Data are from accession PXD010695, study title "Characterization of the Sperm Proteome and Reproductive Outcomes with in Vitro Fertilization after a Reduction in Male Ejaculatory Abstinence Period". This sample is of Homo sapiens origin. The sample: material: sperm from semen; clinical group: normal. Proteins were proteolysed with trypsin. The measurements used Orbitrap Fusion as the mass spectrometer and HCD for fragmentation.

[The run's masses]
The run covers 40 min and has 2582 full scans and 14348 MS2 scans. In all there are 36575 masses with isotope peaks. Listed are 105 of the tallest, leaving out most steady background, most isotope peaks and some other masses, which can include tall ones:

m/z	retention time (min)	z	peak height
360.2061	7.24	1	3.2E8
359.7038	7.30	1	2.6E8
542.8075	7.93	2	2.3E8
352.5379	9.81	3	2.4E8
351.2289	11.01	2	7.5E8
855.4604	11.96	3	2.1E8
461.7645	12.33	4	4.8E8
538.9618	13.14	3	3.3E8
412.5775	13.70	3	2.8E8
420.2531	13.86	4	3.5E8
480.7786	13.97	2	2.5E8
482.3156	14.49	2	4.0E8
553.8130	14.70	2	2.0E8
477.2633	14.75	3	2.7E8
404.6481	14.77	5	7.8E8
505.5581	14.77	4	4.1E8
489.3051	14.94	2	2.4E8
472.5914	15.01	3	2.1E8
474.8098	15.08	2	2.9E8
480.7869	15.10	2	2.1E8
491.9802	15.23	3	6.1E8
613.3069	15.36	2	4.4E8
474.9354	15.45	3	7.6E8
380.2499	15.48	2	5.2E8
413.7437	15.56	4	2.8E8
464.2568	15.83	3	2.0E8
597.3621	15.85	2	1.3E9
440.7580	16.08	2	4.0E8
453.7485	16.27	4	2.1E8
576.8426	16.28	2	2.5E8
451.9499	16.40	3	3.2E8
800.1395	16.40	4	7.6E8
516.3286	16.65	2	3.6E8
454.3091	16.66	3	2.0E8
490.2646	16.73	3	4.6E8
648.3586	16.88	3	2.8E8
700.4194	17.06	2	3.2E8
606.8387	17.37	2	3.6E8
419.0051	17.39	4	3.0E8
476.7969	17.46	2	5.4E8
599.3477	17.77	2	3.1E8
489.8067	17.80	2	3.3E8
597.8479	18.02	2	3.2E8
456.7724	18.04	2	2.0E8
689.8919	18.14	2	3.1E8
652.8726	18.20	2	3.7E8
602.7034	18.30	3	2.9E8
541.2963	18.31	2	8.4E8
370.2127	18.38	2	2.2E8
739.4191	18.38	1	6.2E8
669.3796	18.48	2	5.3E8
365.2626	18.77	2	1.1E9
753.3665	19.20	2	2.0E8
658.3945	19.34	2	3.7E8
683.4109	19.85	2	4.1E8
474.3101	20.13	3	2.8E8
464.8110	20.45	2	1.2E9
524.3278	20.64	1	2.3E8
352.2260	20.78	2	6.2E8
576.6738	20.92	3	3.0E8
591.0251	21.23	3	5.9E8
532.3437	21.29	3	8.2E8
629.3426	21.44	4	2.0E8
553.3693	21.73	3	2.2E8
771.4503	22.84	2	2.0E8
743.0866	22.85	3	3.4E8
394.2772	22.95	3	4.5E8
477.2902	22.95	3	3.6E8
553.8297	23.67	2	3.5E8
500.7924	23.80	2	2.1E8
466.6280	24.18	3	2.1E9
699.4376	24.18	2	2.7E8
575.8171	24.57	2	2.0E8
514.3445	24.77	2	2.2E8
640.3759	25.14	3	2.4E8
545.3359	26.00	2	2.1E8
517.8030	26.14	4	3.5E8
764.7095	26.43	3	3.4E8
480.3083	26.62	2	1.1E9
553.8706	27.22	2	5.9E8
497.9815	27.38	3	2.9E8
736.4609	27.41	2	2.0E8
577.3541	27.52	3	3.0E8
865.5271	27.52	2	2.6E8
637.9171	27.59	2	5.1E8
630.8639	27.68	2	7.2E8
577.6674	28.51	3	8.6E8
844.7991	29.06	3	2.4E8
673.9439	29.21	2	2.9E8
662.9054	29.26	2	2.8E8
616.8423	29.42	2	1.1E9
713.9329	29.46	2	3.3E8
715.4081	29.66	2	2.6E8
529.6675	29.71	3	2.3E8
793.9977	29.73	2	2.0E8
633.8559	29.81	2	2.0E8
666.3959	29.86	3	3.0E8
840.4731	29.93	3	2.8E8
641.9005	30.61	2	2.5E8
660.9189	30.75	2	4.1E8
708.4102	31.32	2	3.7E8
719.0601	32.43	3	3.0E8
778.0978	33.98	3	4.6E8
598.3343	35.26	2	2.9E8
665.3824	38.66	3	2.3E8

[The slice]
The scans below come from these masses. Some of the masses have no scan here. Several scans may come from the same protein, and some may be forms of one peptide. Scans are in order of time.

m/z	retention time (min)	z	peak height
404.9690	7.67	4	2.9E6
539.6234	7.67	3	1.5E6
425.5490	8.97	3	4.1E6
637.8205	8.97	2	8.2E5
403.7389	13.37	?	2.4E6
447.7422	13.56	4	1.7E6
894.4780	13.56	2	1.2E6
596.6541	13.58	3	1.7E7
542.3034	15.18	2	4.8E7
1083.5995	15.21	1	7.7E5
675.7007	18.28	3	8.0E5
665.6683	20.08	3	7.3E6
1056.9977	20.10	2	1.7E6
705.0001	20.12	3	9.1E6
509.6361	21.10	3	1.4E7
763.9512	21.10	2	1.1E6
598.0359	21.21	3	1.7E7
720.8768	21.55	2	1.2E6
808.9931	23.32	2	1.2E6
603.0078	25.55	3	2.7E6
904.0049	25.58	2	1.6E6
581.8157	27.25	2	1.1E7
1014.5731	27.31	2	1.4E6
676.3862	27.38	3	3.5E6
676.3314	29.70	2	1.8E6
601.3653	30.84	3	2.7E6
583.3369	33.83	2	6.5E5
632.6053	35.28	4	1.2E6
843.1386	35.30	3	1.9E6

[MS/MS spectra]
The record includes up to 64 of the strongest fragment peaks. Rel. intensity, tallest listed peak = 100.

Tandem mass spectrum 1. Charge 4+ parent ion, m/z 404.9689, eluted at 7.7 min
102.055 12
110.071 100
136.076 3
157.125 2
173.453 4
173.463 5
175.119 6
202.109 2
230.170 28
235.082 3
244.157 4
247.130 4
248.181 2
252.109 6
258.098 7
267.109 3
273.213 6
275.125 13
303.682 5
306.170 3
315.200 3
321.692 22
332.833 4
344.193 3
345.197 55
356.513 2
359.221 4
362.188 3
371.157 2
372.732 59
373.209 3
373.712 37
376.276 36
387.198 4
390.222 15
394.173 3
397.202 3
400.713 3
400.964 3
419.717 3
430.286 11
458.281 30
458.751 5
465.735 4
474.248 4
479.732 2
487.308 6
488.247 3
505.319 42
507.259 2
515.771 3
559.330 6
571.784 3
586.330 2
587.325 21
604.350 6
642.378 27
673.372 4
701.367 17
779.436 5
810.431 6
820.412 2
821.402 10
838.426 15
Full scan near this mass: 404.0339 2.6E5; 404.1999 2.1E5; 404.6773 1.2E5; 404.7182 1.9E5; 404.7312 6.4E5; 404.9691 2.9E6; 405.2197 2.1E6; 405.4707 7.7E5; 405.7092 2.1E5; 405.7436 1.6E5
Candidate peptides: {"(tmt)-DLENHHHEK(tmt)": "99%"}
Source protein: Dynein regulatory complex subunit 3 (DRC3, Q9H069)
Ion assignments: 102.055: E immonium; 110.071: H immonium; 230.170: cleaved tag; 244.157: y2-H2O++; 247.130: internal HH-CO; 252.109: internal NH; 267.109: internal HE; 275.125: internal HH; 306.170: y5+++; 321.692: y3++; 345.197: b1; 376.276: y1; 387.198: y7+++; 390.222: y4++; 400.713: precursor-NH3++++; 400.964: precursor-NH3++++ iso1; 419.717: b5++; 430.286: a2; 458.281: b2; 458.751: y5++; 479.732: b6-NH3++; 487.308: y2-H2O; 488.247: b6++; 505.319: y2; 507.259: y6-NH3++; 515.771: y6++; 559.330: a3; 571.784: y7-NH3++; 587.325: b3; 642.378: y3; 673.372: a4; 701.367: b4; 779.436: y4; 810.431: a5; 820.412: b5-H2O; 821.402: b5-NH3; 838.426: b5

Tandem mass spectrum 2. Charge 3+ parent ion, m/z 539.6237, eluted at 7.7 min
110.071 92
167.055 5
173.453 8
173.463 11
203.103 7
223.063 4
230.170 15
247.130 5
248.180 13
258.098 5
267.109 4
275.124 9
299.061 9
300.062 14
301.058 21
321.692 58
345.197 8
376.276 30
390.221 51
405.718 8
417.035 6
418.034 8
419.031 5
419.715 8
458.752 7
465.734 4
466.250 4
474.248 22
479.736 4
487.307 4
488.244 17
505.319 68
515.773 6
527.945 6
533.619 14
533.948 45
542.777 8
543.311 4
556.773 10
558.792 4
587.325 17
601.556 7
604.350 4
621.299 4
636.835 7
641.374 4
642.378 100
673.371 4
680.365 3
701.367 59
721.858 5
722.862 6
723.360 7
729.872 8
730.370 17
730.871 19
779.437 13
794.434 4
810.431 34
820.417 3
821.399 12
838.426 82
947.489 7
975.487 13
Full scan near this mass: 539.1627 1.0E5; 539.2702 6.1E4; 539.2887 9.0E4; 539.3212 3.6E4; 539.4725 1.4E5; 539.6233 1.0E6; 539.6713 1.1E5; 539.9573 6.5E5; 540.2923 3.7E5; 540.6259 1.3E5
The same neutral mass as scan 1, in a different charge state and at about the same time. Shared peaks include scan 1's y1, y2, y3, y3++, y4, y4++, y5++ and y6++.
Candidate peptides: {"(tmt)-DLENHHHEK(tmt)": "99%"}
Source protein: Dynein regulatory complex subunit 3 (DRC3, Q9H069)
Ion assignments: 110.071: H immonium; 230.170: cleaved tag; 247.130: internal HH-CO; 267.109: internal HE; 275.124: internal HH; 321.692: y3++; 345.197: b1; 376.276: y1; 390.221: y4++; 419.715: b5++; 458.752: y5++; 479.736: b6-NH3++; 487.307: y2-H2O; 488.244: b6++; 505.319: y2; 515.773: y6++; 533.619: precursor-H2O+++; 533.948: precursor-NH3+++; 556.773: b7++; 587.325: b3; 621.299: b8++; 636.835: y8++; 642.378: y3; 673.371: a4; 701.367: b4; 779.437: y4; 810.431: a5; 820.417: b5-H2O; 821.399: b5-NH3; 838.426: b5; 947.489: a6; 975.487: b6

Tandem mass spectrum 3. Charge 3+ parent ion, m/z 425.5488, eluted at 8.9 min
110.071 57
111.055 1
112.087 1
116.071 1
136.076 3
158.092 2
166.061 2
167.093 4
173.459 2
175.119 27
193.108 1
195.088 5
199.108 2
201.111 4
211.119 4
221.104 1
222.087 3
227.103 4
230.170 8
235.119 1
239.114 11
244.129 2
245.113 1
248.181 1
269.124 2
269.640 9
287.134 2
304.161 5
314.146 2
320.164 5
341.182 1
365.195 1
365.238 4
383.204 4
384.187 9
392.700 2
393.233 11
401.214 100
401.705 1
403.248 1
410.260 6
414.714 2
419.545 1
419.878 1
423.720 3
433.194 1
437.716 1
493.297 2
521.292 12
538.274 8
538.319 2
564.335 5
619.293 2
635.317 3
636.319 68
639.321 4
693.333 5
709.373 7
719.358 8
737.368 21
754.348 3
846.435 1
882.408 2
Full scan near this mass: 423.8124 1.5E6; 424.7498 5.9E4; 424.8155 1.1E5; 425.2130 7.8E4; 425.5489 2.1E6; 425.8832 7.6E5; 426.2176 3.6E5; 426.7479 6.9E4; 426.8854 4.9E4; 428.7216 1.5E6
Candidate peptides: {"(tmt)-YQDTHPER": "99%"}
Source protein: Mannose-1-phosphate guanylyltransferase regulatory subunit alpha (GMPPA, Q96IJ6)
Ion assignments: 110.071: H immonium; 112.087: R-NH3 immonium; 136.076: Y immonium; 158.092: y1-NH3; 175.119: y1; 199.108: internal PE-CO; 201.111: y3++; 211.119: internal TH-CO; 221.104: internal TH-H2O; 227.103: internal PE; 230.170: cleaved tag; 235.119: internal HP; 239.114: internal TH; 269.640: y4++; 287.134: y2-NH3; 304.161: y2; 320.164: y5++; 365.238: a1; 383.204: y3-H2O; 384.187: y3-NH3; 393.233: b1; 401.214: y3; 419.545: precursor-H2O+++; 419.878: precursor-NH3+++; 433.194: y7-NH3++; 437.716: b5++; 493.297: a2; 521.292: b2; 538.274: y4; 619.293: b3-NH3; 636.319: b3; 639.321: y5; 709.373: a4; 719.358: b4-H2O; 737.368: b4; 754.348: y6; 882.408: y7

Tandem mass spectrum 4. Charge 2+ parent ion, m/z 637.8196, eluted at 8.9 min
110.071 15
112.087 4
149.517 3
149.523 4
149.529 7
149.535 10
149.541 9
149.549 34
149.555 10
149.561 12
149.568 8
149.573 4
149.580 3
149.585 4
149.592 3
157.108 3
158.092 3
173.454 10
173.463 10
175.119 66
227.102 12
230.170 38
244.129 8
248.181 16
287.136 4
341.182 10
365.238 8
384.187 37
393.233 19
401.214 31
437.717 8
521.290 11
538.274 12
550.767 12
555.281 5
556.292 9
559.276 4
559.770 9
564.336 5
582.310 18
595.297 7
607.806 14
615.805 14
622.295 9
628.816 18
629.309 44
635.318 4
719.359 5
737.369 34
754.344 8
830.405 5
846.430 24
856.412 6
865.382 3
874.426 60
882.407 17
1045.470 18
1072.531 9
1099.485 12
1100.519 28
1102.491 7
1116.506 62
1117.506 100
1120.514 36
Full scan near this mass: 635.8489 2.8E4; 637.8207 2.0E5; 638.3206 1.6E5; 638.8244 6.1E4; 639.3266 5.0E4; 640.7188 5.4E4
The same neutral mass as scan 3, at another charge and at about the same time. The peaks in common include that scan's b2, b4, b5++, y1, y3, y4, y6 and y7.
Candidate peptides: {"(tmt)-YQDTHPER": "95%"}
Source protein: Mannose-1-phosphate guanylyltransferase regulatory subunit alpha (GMPPA, Q96IJ6)
Ion assignments: 110.071: H immonium; 112.087: R-NH3 immonium; 157.108: y1-H2O; 158.092: y1-NH3; 175.119: y1; 227.102: internal PE; 230.170: cleaved tag; 287.136: y2-NH3; 365.238: a1; 384.187: y3-NH3; 393.233: b1; 401.214: y3; 437.717: b5++; 521.290: b2; 538.274: y4; 550.767: b7++; 622.295: y5-NH3; 628.816: precursor-H2O++; 629.309: precursor-NH3++; 719.359: b4-H2O; 737.369: b4; 754.344: y6; 846.430: a5; 856.412: b5-H2O; 865.382: y7-NH3; 874.426: b5; 882.407: y7; 1072.531: a7; 1100.519: b7

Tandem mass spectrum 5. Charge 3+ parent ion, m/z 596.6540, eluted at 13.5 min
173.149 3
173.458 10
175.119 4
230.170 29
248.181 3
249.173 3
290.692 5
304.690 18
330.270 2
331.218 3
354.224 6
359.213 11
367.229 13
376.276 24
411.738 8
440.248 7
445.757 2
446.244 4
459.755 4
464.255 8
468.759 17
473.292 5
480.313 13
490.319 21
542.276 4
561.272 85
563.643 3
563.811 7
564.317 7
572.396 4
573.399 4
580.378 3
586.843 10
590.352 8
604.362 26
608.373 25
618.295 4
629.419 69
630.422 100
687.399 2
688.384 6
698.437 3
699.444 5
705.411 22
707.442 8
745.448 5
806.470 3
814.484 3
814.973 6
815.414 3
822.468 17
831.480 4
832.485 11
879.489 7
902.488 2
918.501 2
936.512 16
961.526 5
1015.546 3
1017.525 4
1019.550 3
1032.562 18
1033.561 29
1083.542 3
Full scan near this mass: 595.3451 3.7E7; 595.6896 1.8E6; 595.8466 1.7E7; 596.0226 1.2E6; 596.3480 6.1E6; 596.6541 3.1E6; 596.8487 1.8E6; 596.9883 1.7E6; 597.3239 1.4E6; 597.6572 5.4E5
Candidate peptides: {"(tmt)-HLQVDGGM(ox)TNNK(tmt)": "99%"}
Source protein: Glycerol kinase 2 (GK2, Q14410)
Ion assignments: 230.170: cleaved tag; 304.690: b3++; 354.224: b4++; 367.229: b1; 376.276: y1; 411.738: b5++; 440.248: b6++; 459.755: b7-H2O++; 468.759: b7++; 473.292: y2-NH3; 480.313: b2; 490.319: y2; 542.276: b8++; 580.378: a3; 604.362: y3; 608.373: b3; 687.399: y4-H2O; 688.384: y4-NH3; 705.411: y4; 707.442: b4; 822.468: b5; 879.489: b6; 902.488: y7-CH4SO; 918.501: b7-H2O; 936.512: b7; 1019.550: b8-CH4SO; 1083.542: b8

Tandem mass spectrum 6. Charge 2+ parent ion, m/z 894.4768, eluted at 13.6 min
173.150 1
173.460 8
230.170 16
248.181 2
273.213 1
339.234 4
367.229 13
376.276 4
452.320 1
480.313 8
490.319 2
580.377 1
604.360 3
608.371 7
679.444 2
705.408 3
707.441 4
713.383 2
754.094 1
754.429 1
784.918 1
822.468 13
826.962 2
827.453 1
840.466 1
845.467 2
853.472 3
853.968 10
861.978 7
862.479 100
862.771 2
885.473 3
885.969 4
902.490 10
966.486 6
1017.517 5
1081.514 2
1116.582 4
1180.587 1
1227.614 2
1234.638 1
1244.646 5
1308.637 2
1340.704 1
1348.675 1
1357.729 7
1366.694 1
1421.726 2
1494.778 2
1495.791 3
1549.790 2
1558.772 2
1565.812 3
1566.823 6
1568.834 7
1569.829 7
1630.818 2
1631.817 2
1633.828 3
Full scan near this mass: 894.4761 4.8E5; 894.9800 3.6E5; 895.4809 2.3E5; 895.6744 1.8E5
The same neutral mass as scan 5, at another charge and at about the same time. The peaks in common include that scan's b2, b3, b4, b5, y1, y2, y3 and y4.
Candidate peptides: {"(tmt)-HLQVDGGM(ox)TNNK(tmt)": "99%"}
Source protein: Glycerol kinase 2 (GK2, Q14410)
Ion assignments: 230.170: cleaved tag; 339.234: a1; 367.229: b1; 376.276: y1; 452.320: a2; 480.313: b2; 490.319: y2; 580.377: a3; 604.360: y3; 608.371: b3; 679.444: a4; 705.408: y4; 707.441: b4; 822.468: b5; 845.467: y6-CH4SO; 862.479: precursor-CH4SO++; 885.473: precursor-H2O++; 885.969: precursor-NH3++; 902.490: y7-CH4SO; 966.486: y7; 1017.517: y8-CH4SO; 1081.514: y8; 1116.582: y9-CH4SO; 1180.587: y9; 1234.638: b10-CH4SO; 1244.646: y10-CH4SO; 1308.637: y10; 1348.675: b11-CH4SO; 1357.729: y11-CH4SO; 1421.726: y11

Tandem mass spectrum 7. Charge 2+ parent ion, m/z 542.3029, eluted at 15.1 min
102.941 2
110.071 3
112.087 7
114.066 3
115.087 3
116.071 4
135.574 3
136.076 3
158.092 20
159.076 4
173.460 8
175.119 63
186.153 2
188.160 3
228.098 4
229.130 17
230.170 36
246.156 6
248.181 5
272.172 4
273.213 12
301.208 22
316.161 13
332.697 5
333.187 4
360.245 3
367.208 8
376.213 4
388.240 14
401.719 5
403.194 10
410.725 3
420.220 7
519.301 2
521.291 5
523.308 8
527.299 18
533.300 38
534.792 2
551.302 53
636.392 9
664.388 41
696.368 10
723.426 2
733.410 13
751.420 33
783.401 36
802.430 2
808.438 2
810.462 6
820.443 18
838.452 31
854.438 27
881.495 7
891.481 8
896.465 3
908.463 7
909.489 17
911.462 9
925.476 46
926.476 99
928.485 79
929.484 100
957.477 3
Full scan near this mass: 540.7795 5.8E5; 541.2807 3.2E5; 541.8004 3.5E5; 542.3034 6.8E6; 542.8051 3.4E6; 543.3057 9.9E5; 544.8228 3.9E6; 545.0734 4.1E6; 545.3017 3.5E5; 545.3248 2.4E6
Candidate peptides: {"(tmt)-ASYISSAR": "99%"}
Source protein: Triokinase/FMN cyclase (TKFC, Q3LXA3)
Ion assignments: 112.087: R-NH3 immonium; 136.076: Y immonium; 158.092: y1-NH3; 159.076: internal SA; 175.119: y1; 229.130: y2-NH3; 230.170: cleaved tag; 246.156: y2; 273.213: a1; 301.208: b1; 316.161: y3-NH3; 333.187: y3; 360.245: a2; 388.240: b2; 403.194: y4-NH3; 420.220: y4; 523.308: a3; 533.300: y5; 551.302: b3; 636.392: a4; 664.388: b4; 696.368: y6; 723.426: a5; 733.410: b5-H2O; 751.420: b5; 783.401: y7; 810.462: a6; 820.443: b6-H2O; 838.452: b6; 881.495: a7; 891.481: b7-H2O; 909.489: b7

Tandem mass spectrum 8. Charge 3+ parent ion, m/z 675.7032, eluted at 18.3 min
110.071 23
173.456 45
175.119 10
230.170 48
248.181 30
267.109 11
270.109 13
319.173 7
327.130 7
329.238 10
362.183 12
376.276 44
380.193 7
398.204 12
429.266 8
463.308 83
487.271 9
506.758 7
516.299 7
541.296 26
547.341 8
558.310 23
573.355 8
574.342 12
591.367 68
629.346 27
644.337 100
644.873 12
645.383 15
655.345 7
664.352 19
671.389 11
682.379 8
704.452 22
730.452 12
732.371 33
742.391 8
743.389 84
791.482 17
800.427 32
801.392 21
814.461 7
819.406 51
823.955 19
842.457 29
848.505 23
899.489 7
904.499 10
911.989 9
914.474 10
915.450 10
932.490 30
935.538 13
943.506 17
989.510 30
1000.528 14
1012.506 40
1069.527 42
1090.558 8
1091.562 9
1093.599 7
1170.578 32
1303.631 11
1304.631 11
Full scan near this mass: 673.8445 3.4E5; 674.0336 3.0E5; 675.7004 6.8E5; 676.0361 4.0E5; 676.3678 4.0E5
Candidate peptides: {"(tmt)-AQSTDSLGTSGSLQSK(tmt)": "99%"}
Source protein: Rab GTPase-binding effector protein 1 (RABEP1, Q15276)
Ion assignments: 230.170: cleaved tag; 376.276: y1; 429.266: b2; 463.308: y2; 516.299: b3; 573.355: y3-H2O; 574.342: y3-NH3; 591.367: y3; 704.452: y4; 732.371: b5; 791.482: y5; 801.392: b6-H2O; 819.406: b6; 848.505: y6; 904.499: a7; 914.474: b7-H2O; 932.490: b7; 935.538: y7; 989.510: b8; 1090.558: b9; 1091.562: b9 iso1; 1093.599: y9; 1303.631: b12-H2O; 1304.631: b12-H2O iso1

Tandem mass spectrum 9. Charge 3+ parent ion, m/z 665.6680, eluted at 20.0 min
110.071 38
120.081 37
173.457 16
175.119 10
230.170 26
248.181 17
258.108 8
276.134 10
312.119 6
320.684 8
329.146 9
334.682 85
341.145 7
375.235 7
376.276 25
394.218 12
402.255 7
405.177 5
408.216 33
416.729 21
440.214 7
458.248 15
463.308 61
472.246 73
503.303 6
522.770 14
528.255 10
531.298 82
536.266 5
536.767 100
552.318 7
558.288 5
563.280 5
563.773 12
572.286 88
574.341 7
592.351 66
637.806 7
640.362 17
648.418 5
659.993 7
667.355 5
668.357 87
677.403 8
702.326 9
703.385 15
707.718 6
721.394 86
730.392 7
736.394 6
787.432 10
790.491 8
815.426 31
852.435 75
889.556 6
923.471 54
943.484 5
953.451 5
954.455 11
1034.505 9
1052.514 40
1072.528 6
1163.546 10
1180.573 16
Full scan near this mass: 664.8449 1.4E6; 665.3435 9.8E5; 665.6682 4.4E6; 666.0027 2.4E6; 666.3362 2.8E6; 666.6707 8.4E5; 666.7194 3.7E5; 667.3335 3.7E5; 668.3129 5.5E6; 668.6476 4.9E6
Candidate peptides: {"(tmt)-TAEHFQEAMEESK(tmt)": "99%"}
Source protein: 45 kDa calcium-binding protein (SDF4, Q9BRK5)
Ion assignments: 110.071: H immonium; 120.081: F immonium; 230.170: cleaved tag; 258.108: internal QE; 276.134: internal FQ; 329.146: internal QEA; 334.682: b4++; 376.276: y1; 402.255: b2; 405.177: internal FQE; 408.216: b5++; 463.308: y2; 472.246: b6++; 503.303: a3; 528.255: b7-NH3++; 531.298: b3; 536.767: b7++; 563.280: b8-H2O++; 563.773: b8-NH3++; 572.286: b8++; 574.341: y3-H2O; 592.351: y3; 637.806: b9++; 640.362: a4; 659.993: precursor-NH3+++; 668.357: b4; 702.326: b10++; 703.385: y4-H2O; 721.394: y4; 787.432: a5; 815.426: b5; 852.435: y5; 923.471: y6; 943.484: b6; 1034.505: y7-H2O; 1052.514: y7; 1072.528: b7; 1163.546: y8-NH3; 1180.573: y8

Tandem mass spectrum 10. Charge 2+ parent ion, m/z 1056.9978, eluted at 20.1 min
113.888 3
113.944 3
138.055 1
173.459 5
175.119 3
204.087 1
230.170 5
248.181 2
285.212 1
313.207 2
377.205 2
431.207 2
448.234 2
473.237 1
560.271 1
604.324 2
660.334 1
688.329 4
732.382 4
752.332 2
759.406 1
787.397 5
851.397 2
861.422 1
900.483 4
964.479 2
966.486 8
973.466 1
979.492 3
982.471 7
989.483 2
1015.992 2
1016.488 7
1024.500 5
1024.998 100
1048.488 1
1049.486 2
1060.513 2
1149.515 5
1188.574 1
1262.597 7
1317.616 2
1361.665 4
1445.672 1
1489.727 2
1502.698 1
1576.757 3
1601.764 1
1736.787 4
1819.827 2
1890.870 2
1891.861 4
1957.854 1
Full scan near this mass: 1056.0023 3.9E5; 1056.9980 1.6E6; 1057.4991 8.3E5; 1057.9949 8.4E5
Candidate peptides: {"(tmt)-M(ox)C(cam)SQVLC(cam)QEQGVC(cam)IR": "99%"}
Source protein: Hyaluronidase PH-20 (SPAM1, P38567)
Ion assignments: 175.119: y1; 230.170: cleaved tag; 377.205: b1; 431.207: y3-NH3; 448.234: y3; 473.237: b2-CH4SO; 560.271: b3-CH4SO; 604.324: y5; 688.329: b4-CH4SO; 732.382: y6; 752.332: b4; 787.397: b5-CH4SO; 851.397: b5; 861.422: y7; 900.483: b6-CH4SO; 964.479: b6; 989.483: y8; 1024.998: precursor-CH4SO++; 1048.488: precursor-NH3++; 1060.513: b7-CH4SO; 1149.515: y9; 1188.574: b8-CH4SO; 1262.597: y10; 1317.616: b9-CH4SO; 1361.665: y11; 1445.672: b10-CH4SO; 1489.727: y12; 1502.698: b11-CH4SO; 1576.757: y13; 1601.764: b12-CH4SO; 1736.787: y14

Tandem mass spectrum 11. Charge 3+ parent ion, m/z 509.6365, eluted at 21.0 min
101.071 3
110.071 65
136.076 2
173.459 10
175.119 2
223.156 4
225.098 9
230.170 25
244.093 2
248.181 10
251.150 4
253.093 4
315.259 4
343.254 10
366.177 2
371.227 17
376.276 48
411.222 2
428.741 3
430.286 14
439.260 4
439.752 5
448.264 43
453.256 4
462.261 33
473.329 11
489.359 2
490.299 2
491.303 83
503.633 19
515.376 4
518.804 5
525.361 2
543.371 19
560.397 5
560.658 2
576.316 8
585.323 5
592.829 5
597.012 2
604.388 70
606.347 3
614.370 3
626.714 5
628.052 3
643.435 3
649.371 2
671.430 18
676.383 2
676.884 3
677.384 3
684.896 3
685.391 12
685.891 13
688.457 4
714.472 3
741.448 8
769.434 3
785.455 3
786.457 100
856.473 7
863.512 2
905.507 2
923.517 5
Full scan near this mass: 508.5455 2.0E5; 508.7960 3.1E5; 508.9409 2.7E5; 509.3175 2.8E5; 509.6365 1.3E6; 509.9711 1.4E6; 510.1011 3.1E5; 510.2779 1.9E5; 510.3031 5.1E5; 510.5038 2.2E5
Candidate peptides: {"(tmt)-ISLQDHLDK(tmt)": "99%"}
Source protein: Hyaluronidase PH-20 (SPAM1, P38567)
Ion assignments: 101.071: Q immonium; 110.071: H immonium; 223.156: internal HL-CO; 225.098: internal DH-CO; 230.170: cleaved tag; 244.093: internal QD; 251.150: internal HL; 253.093: internal DH; 315.259: a1; 343.254: b1; 366.177: internal DHL; 371.227: y4++; 376.276: y1; 428.741: y5++; 430.286: b2; 453.256: b6-H2O++; 462.261: b6++; 491.303: y2; 503.633: precursor-H2O+++; 515.376: a3; 518.804: b7++; 525.361: b3-H2O; 543.371: b3; 576.316: b8++; 592.829: y8++; 604.388: y3; 643.435: a4; 671.430: b4; 741.448: y4; 769.434: b5-NH3; 786.457: b5; 856.473: y5; 905.507: b6-H2O; 923.517: b6

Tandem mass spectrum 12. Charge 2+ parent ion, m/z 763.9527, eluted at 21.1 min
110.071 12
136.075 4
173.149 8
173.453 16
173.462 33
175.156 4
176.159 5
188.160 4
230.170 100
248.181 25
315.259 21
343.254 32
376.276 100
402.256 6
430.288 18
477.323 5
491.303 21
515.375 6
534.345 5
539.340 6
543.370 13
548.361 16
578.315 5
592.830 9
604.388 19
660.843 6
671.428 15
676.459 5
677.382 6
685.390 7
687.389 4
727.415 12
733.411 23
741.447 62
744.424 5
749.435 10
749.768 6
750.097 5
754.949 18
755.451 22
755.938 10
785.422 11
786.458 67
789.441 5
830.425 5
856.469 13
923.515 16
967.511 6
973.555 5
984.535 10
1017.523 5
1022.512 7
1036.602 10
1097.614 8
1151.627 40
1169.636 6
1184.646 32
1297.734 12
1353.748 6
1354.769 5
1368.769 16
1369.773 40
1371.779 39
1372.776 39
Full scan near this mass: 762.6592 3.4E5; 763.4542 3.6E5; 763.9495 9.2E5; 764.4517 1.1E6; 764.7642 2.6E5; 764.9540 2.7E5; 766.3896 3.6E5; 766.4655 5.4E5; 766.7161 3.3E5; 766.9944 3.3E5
Same neutral mass as scan 11, in a different charge state and at about the same time. Recurring here: that scan's b5, b6, y1, y2, y3, y4, y5 and y8++.
Candidate peptides: {"(tmt)-ISLQDHLDK(tmt)": "99%"}
Source protein: Hyaluronidase PH-20 (SPAM1, P38567)
Ion assignments: 110.071: H immonium; 230.170: cleaved tag; 315.259: a1; 343.254: b1; 376.276: y1; 430.288: b2; 491.303: y2; 515.375: a3; 543.370: b3; 592.830: y8++; 604.388: y3; 671.428: b4; 741.447: y4; 754.949: precursor-H2O++; 755.451: precursor-H2O++ iso1; 786.458: b5; 856.469: y5; 923.515: b6; 967.511: y6-NH3; 984.535: y6; 1036.602: b7; 1097.614: y7; 1151.627: b8; 1184.646: y8

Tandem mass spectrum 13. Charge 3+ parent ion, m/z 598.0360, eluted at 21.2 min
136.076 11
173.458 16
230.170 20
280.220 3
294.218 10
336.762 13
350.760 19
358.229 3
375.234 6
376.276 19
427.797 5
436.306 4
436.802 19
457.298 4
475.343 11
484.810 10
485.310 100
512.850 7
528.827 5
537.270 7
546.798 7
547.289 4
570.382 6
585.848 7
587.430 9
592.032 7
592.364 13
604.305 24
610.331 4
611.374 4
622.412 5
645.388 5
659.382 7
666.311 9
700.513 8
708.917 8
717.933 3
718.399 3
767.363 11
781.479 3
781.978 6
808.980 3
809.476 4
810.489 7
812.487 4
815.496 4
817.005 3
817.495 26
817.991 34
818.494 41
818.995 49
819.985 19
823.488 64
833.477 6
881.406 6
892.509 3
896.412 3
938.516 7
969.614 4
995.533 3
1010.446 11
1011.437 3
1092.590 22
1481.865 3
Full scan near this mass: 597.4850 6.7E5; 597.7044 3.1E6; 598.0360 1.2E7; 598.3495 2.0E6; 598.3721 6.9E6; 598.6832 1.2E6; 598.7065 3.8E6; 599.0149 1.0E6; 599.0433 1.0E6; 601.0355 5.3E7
Candidate peptides: {"(tmt)-K(tmt)IPGN(deam)SNFVK(tmt)": "99%"}
Source protein: Glycerol kinase 2 (GK2, Q14410)
Ion assignments: 230.170: cleaved tag; 294.218: b1++; 350.760: b2++; 376.276: y1; 427.797: b4++; 475.343: y2; 485.310: b5++; 528.827: b6++; 546.798: y8++; 585.848: b7++; 587.430: b1; 592.032: precursor-H2O+++; 592.364: precursor-NH3+++; 622.412: y3; 659.382: b8++; 700.513: b2; 708.917: b9++; 823.488: y5; 938.516: y6; 969.614: b5; 995.533: y7; 1092.590: y8

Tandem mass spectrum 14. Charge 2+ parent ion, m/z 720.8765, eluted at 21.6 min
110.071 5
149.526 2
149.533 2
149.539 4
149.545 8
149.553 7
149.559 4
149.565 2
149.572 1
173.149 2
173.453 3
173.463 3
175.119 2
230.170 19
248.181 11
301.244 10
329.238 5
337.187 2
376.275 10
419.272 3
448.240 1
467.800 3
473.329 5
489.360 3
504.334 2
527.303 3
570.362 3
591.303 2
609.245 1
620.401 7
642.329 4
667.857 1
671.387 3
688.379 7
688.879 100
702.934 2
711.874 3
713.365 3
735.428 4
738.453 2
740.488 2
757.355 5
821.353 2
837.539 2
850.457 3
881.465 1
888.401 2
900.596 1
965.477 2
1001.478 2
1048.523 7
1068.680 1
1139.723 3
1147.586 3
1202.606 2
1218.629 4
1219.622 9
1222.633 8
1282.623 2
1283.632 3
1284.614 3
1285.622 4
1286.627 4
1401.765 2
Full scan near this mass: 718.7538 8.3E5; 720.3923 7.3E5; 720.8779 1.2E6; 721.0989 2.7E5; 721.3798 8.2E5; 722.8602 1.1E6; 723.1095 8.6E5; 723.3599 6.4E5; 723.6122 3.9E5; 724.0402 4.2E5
Candidate peptides: {"(tmt)-VM(ox)DDDMLK(tmt)": "90%"}
Source protein: Dynein regulatory complex subunit 3 (DRC3, Q9H069)
Ion assignments: 230.170: cleaved tag; 301.244: a1; 329.238: b1; 376.275: y1; 489.360: y2; 527.303: b3-CH4SO; 591.303: b3; 620.401: y3; 642.329: b4-CH4SO; 688.879: precursor-CH4SO++; 711.874: precursor-H2O++; 735.428: y4; 757.355: b5-CH4SO; 821.353: b5; 850.457: y5; 888.401: b6-CH4SO; 965.477: y6; 1001.478: b7-CH4SO; 1048.523: y7-CH4SO

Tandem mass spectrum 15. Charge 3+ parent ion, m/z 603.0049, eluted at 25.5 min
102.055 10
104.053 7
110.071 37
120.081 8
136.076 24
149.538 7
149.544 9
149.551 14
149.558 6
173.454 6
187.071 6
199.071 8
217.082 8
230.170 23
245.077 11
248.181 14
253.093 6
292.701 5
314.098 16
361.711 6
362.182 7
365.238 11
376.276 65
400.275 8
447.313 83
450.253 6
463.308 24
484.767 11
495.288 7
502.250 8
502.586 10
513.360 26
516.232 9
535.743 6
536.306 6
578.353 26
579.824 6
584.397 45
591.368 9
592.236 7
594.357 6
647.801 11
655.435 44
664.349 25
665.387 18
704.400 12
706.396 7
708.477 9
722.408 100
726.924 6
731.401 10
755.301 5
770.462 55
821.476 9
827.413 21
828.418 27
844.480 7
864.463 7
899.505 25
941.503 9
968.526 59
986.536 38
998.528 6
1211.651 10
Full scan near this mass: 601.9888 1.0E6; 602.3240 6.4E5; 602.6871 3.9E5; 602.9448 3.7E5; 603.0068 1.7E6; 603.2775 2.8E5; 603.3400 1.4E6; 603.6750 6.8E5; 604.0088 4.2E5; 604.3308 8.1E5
Candidate peptides: {"(tmt)-GILAADESVGSMAK(tmt)": "99%"}
Source protein: Fructose-bisphosphate aldolase C (ALDOC, P09972)
Ion assignments: 102.055: E immonium; 104.053: M immonium; 187.071: internal AD; 199.071: internal ES-H2O; 217.082: internal ES; 230.170: cleaved tag; 245.077: internal DE; 361.711: y5++; 376.276: y1; 400.275: b2; 447.313: y2; 513.360: b3; 578.353: y3; 584.397: b4; 655.435: b5; 665.387: y4; 704.400: y5-H2O; 722.408: y5; 770.462: b6; 821.476: y6; 899.505: b7; 968.526: b8-H2O; 986.536: b8; 1211.651: b11-H2O

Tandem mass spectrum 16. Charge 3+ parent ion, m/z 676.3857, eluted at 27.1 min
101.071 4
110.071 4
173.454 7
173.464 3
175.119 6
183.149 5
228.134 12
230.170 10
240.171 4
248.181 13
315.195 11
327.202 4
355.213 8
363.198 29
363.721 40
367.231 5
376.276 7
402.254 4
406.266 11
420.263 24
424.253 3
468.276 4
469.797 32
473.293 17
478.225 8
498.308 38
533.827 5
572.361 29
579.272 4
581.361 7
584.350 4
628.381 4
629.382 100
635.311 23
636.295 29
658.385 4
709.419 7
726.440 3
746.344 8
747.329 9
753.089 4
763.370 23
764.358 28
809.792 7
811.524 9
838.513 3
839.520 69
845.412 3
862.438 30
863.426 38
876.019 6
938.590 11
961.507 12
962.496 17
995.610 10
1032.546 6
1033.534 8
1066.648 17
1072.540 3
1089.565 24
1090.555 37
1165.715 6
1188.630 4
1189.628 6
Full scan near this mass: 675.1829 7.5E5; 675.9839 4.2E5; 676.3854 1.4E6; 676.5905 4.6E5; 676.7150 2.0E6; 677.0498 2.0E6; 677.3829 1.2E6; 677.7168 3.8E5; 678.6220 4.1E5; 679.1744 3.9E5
Candidate peptides: {"(tmt)-TAAVGPLVGAVVQGTNSTR": "99%"}
Source protein: Glycerol kinase 2 (GK2, Q14410)
Ion assignments: 101.071: Q immonium; 175.119: y1; 228.134: internal VQ; 230.170: cleaved tag; 327.202: internal VVQ; 363.198: y3; 402.254: b2; 473.293: b3; 572.361: b4; 629.382: b5; 635.311: y6; 726.440: b6; 746.344: y7-NH3; 763.370: y7; 811.524: a7; 839.520: b7; 845.412: y8-NH3; 862.438: y8; 938.590: b8; 961.507: y9; 995.610: b9; 1032.546: y10; 1066.648: b10; 1072.540: y11-NH3; 1089.565: y11; 1165.715: b11; 1188.630: y12; 1189.628: y12 iso1

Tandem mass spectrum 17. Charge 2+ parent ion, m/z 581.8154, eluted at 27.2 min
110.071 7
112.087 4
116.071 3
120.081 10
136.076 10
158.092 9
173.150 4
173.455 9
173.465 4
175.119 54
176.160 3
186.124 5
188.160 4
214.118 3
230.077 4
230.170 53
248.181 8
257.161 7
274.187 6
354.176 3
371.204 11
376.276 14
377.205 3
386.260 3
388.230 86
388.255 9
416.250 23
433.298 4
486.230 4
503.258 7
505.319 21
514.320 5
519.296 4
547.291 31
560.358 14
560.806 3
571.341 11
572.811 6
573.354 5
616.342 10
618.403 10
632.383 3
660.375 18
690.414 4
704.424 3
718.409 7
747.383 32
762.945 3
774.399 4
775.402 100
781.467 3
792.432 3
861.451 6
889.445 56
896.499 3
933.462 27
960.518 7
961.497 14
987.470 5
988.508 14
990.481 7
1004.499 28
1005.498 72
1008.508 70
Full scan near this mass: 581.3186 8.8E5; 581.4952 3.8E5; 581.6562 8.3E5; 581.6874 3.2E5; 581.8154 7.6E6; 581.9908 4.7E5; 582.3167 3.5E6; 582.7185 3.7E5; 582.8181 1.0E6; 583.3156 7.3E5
Candidate peptides: {"(tmt)-WMLDNVR": "99%"}
Source protein: Glycerol kinase 2 (GK2, Q14410)
Ion assignments: 112.087: R-NH3 immonium; 158.092: y1-NH3; 175.119: y1; 186.124: internal NV-CO; 214.118: internal NV; 230.077: internal DN; 230.170: cleaved tag; 257.161: y2-NH3; 274.187: y2; 371.204: y3-NH3; 388.230: y3; 388.255: a1; 416.250: b1; 486.230: y4-NH3; 503.258: y4; 519.296: a2; 547.291: b2; 572.811: precursor-H2O++; 616.342: y5; 632.383: a3; 660.375: b3; 747.383: y6; 775.402: b4; 861.451: a5; 889.445: b5; 960.518: a6; 988.508: b6

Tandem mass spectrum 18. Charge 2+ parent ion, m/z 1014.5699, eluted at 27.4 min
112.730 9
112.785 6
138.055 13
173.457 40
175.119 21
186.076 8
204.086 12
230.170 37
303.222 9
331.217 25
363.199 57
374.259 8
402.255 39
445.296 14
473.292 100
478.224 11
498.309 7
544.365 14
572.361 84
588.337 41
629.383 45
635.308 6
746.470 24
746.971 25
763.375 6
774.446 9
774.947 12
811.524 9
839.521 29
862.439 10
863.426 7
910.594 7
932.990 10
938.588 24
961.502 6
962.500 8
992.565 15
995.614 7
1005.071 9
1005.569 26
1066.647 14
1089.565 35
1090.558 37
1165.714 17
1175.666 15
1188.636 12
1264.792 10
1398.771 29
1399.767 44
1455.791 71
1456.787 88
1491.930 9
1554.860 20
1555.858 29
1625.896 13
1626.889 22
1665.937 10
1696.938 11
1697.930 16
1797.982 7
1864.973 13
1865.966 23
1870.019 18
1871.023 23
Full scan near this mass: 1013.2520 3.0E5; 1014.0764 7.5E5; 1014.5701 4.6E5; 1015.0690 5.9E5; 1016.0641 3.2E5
Candidate peptides: {"(tmt)-TAAVGPLVGAVVQGTNSTR picked at isotope +1": "85%"}
Source protein: Glycerol kinase 2 (GK2, Q14410)
Ion assignments: 175.119: y1; 230.170: cleaved tag; 303.222: a1; 331.217: b1; 363.199: y3; 374.259: a2; 402.255: b2; 445.296: a3; 473.292: b3; 544.365: a4; 572.361: b4; 629.383: b5; 635.308: y6; 763.375: y7; 811.524: a7; 839.521: b7; 862.439: y8; 910.594: a8; 938.588: b8; 961.502: y9; 962.500: y9 iso1; 995.614: b9; 1005.071: precursor-H2O++; 1005.569: precursor-NH3++; 1066.647: b10; 1089.565: y11; 1090.558: y11 iso1; 1165.714: b11; 1188.636: y12; 1264.792: b12; 1398.771: y14; 1399.767: y14 iso1; 1455.791: y15; 1456.787: y15 iso1; 1554.860: y16; 1555.858: y16 iso1; 1625.896: y17; 1626.889: y17 iso1; 1696.938: y18; 1697.930: y18 iso1

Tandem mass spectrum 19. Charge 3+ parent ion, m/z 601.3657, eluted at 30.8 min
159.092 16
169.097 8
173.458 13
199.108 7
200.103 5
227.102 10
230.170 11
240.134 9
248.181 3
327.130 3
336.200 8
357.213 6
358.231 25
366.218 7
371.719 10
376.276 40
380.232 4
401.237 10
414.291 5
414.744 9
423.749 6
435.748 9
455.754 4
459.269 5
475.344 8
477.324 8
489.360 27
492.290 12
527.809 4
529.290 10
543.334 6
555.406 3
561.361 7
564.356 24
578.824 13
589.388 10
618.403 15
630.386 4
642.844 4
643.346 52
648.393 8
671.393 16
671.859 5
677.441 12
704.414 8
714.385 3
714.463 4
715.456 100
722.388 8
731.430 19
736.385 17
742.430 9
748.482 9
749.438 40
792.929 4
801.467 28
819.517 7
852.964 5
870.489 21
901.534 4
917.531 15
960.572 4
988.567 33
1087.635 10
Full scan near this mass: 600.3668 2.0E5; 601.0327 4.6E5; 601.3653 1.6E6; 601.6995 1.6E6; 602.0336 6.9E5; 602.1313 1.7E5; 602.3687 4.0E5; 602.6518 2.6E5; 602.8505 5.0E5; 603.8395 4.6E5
Candidate peptides: {"(tmt)-AELQAQLAALSTK(tmt)": "98%"}
Source protein: Golgin subfamily A member 3 (GOLGA3, Q08378)
Ion assignments: 230.170: cleaved tag; 376.276: y1; 477.324: y2; 543.334: b3; 564.356: y3; 630.386: y10++; 671.393: b4; 677.441: y4; 742.430: b5; 748.482: y5; 819.517: y6; 870.489: b6

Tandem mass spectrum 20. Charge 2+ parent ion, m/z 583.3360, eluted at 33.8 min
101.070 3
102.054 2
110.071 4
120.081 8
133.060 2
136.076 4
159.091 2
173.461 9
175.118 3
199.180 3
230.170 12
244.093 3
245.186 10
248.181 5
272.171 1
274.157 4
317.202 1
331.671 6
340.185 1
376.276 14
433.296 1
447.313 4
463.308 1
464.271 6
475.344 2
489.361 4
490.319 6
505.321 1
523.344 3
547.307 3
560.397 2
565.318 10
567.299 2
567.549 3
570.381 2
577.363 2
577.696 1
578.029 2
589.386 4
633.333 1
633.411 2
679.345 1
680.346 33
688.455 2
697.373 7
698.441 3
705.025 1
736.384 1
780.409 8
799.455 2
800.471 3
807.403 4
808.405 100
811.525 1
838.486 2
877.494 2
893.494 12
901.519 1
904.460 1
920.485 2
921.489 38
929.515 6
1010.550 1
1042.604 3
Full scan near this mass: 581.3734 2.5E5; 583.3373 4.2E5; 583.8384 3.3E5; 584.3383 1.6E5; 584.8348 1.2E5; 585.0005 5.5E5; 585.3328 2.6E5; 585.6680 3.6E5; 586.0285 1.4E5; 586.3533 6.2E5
Candidate peptides: {"(tmt)-SFTN(deam)QIIL": "98%"}
Source protein: Mannose-1-phosphate guanylyltransferase regulatory subunit alpha (GMPPA, Q96IJ6)
Ion assignments: 101.070: Q immonium; 120.081: F immonium; 230.170: cleaved tag; 244.093: internal N(deam)Q; 245.186: y2; 317.202: b1; 464.271: b2; 547.307: b3-H2O; 565.318: b3; 680.346: b4; 780.409: a5; 808.405: b5; 893.494: a6; 904.460: b6-NH3; 921.489: b6

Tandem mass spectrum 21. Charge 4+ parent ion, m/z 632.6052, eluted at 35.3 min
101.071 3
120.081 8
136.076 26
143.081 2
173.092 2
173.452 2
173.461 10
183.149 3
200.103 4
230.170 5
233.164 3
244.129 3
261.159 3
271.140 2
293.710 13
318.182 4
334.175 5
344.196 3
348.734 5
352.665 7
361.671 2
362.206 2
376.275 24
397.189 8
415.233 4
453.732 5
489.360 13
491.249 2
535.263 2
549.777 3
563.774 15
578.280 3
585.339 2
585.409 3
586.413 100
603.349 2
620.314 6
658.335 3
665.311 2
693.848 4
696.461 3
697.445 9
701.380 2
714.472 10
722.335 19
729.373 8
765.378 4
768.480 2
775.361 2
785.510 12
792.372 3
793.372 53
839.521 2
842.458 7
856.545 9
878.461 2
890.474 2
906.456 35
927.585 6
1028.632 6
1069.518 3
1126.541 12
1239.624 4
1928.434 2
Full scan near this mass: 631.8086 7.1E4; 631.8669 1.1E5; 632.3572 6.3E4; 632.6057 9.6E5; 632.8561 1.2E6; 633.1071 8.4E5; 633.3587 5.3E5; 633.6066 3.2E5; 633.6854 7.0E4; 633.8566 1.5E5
Candidate peptides: {"(tmt)-M(ox)GGSSGALYGLFLTAAAQPLK(tmt)": "99%"}
Source protein: Triokinase/FMN cyclase (TKFC, Q3LXA3)
Ion assignments: 101.071: Q immonium; 120.081: F immonium; 136.076: Y immonium; 143.081: internal AA; 173.092: internal TA; 200.103: internal AQ; 230.170: cleaved tag; 233.164: internal LF-CO; 244.129: internal TAA; 261.159: internal LF; 271.140: internal AAQ; 293.710: y3++; 318.182: internal GLF; 334.175: internal LYG; 344.196: internal FLT-H2O; 362.206: internal FLT; 376.275: y1; 489.360: y2; 491.249: b3; 578.280: b4; 586.413: y3; 658.335: b6-CH4SO; 665.311: b5; 696.461: y4-H2O; 697.445: y4-NH3; 714.472: y4; 722.335: b6; 729.373: b7-CH4SO; 765.378: a7; 768.480: y5-NH3; 775.361: b7-H2O; 785.510: y5; 793.372: b7; 839.521: y6-NH3; 842.458: b8-CH4SO; 856.545: y6; 878.461: a8; 906.456: b8; 927.585: y7; 1028.632: y8; 1069.518: b9; 1126.541: b10; 1239.624: b11

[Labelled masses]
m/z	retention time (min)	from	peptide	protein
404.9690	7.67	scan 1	(tmt)-DLENHHHEK(tmt)	DRC3
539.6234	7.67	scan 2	(tmt)-DLENHHHEK(tmt)	DRC3
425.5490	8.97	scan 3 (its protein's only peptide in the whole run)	(tmt)-YQDTHPER	GMPPA (rests on one peptide)
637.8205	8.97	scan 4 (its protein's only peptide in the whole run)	(tmt)-YQDTHPER	GMPPA (rests on one peptide)
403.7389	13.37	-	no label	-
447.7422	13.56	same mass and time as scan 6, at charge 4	(tmt)-HLQVDGGM(ox)TNNK(tmt)	GK2
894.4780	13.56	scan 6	(tmt)-HLQVDGGM(ox)TNNK(tmt)	GK2
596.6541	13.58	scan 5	(tmt)-HLQVDGGM(ox)TNNK(tmt)	GK2
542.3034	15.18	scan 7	(tmt)-ASYISSAR	TKFC
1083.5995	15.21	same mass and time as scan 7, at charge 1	(tmt)-ASYISSAR	TKFC
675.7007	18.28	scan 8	(tmt)-AQSTDSLGTSGSLQSK(tmt)	RABEP1
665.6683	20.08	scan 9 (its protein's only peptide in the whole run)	(tmt)-TAEHFQEAMEESK(tmt)	SDF4 (rests on one peptide)
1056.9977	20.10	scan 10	(tmt)-M(ox)C(cam)SQVLC(cam)QEQGVC(cam)IR	SPAM1
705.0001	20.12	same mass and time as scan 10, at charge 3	(tmt)-M(ox)C(cam)SQVLC(cam)QEQGVC(cam)IR	SPAM1
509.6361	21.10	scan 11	(tmt)-ISLQDHLDK(tmt)	SPAM1
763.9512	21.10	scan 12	(tmt)-ISLQDHLDK(tmt)	SPAM1
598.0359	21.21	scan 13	(tmt)-K(tmt)IPGN(deam)SNFVK(tmt)	GK2
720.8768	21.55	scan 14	(tmt)-VM(ox)DDDMLK(tmt)	DRC3
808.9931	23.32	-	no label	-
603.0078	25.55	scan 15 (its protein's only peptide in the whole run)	(tmt)-GILAADESVGSMAK(tmt)	ALDOC (rests on one peptide)
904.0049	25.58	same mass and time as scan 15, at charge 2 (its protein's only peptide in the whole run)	(tmt)-GILAADESVGSMAK(tmt)	ALDOC (rests on one peptide)
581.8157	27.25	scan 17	(tmt)-WMLDNVR	GK2
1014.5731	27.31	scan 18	(tmt)-TAAVGPLVGAVVQGTNSTR picked at isotope +1	GK2
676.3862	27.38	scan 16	(tmt)-TAAVGPLVGAVVQGTNSTR	GK2
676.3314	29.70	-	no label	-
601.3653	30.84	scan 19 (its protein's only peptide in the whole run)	(tmt)-AELQAQLAALSTK(tmt)	GOLGA3 (rests on one peptide)
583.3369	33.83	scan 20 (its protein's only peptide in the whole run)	(tmt)-SFTN(deam)QIIL	GMPPA (rests on one peptide)
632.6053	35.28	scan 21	(tmt)-M(ox)GGSSGALYGLFLTAAAQPLK(tmt)	TKFC
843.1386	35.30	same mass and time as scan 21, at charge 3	(tmt)-M(ox)GGSSGALYGLFLTAAAQPLK(tmt)	TKFC

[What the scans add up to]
- Scans 1, 2 and 14: 2 peptides of Dynein regulatory complex subunit 3 (DRC3, Q9H069). These scans cover residues 12-19 and 407-415 of its 523 residues.
- Scans 3, 4 and 20: 2 peptides of Mannose-1-phosphate guanylyltransferase regulatory subunit alpha (GMPPA, Q96IJ6). These scans cover residues 265-272 and 413-420 of its 420 residues.
- Scans 5, 6, 13, 16, 17 and 18: 4 peptides of Glycerol kinase 2 (GK2, Q14410). These scans cover residues 6-24, 129-138, 156-162 and 421-432 of its 553 residues.
- Scans 7 and 21: 2 peptides of Triokinase/FMN cyclase (TKFC, Q3LXA3). These scans cover residues 443-463 and 544-551 of its 575 residues.
- Scans 10, 11 and 12: 2 peptides of Hyaluronidase PH-20 (SPAM1, P38567). These scans cover residues 118-126 and 375-389 of its 509 residues.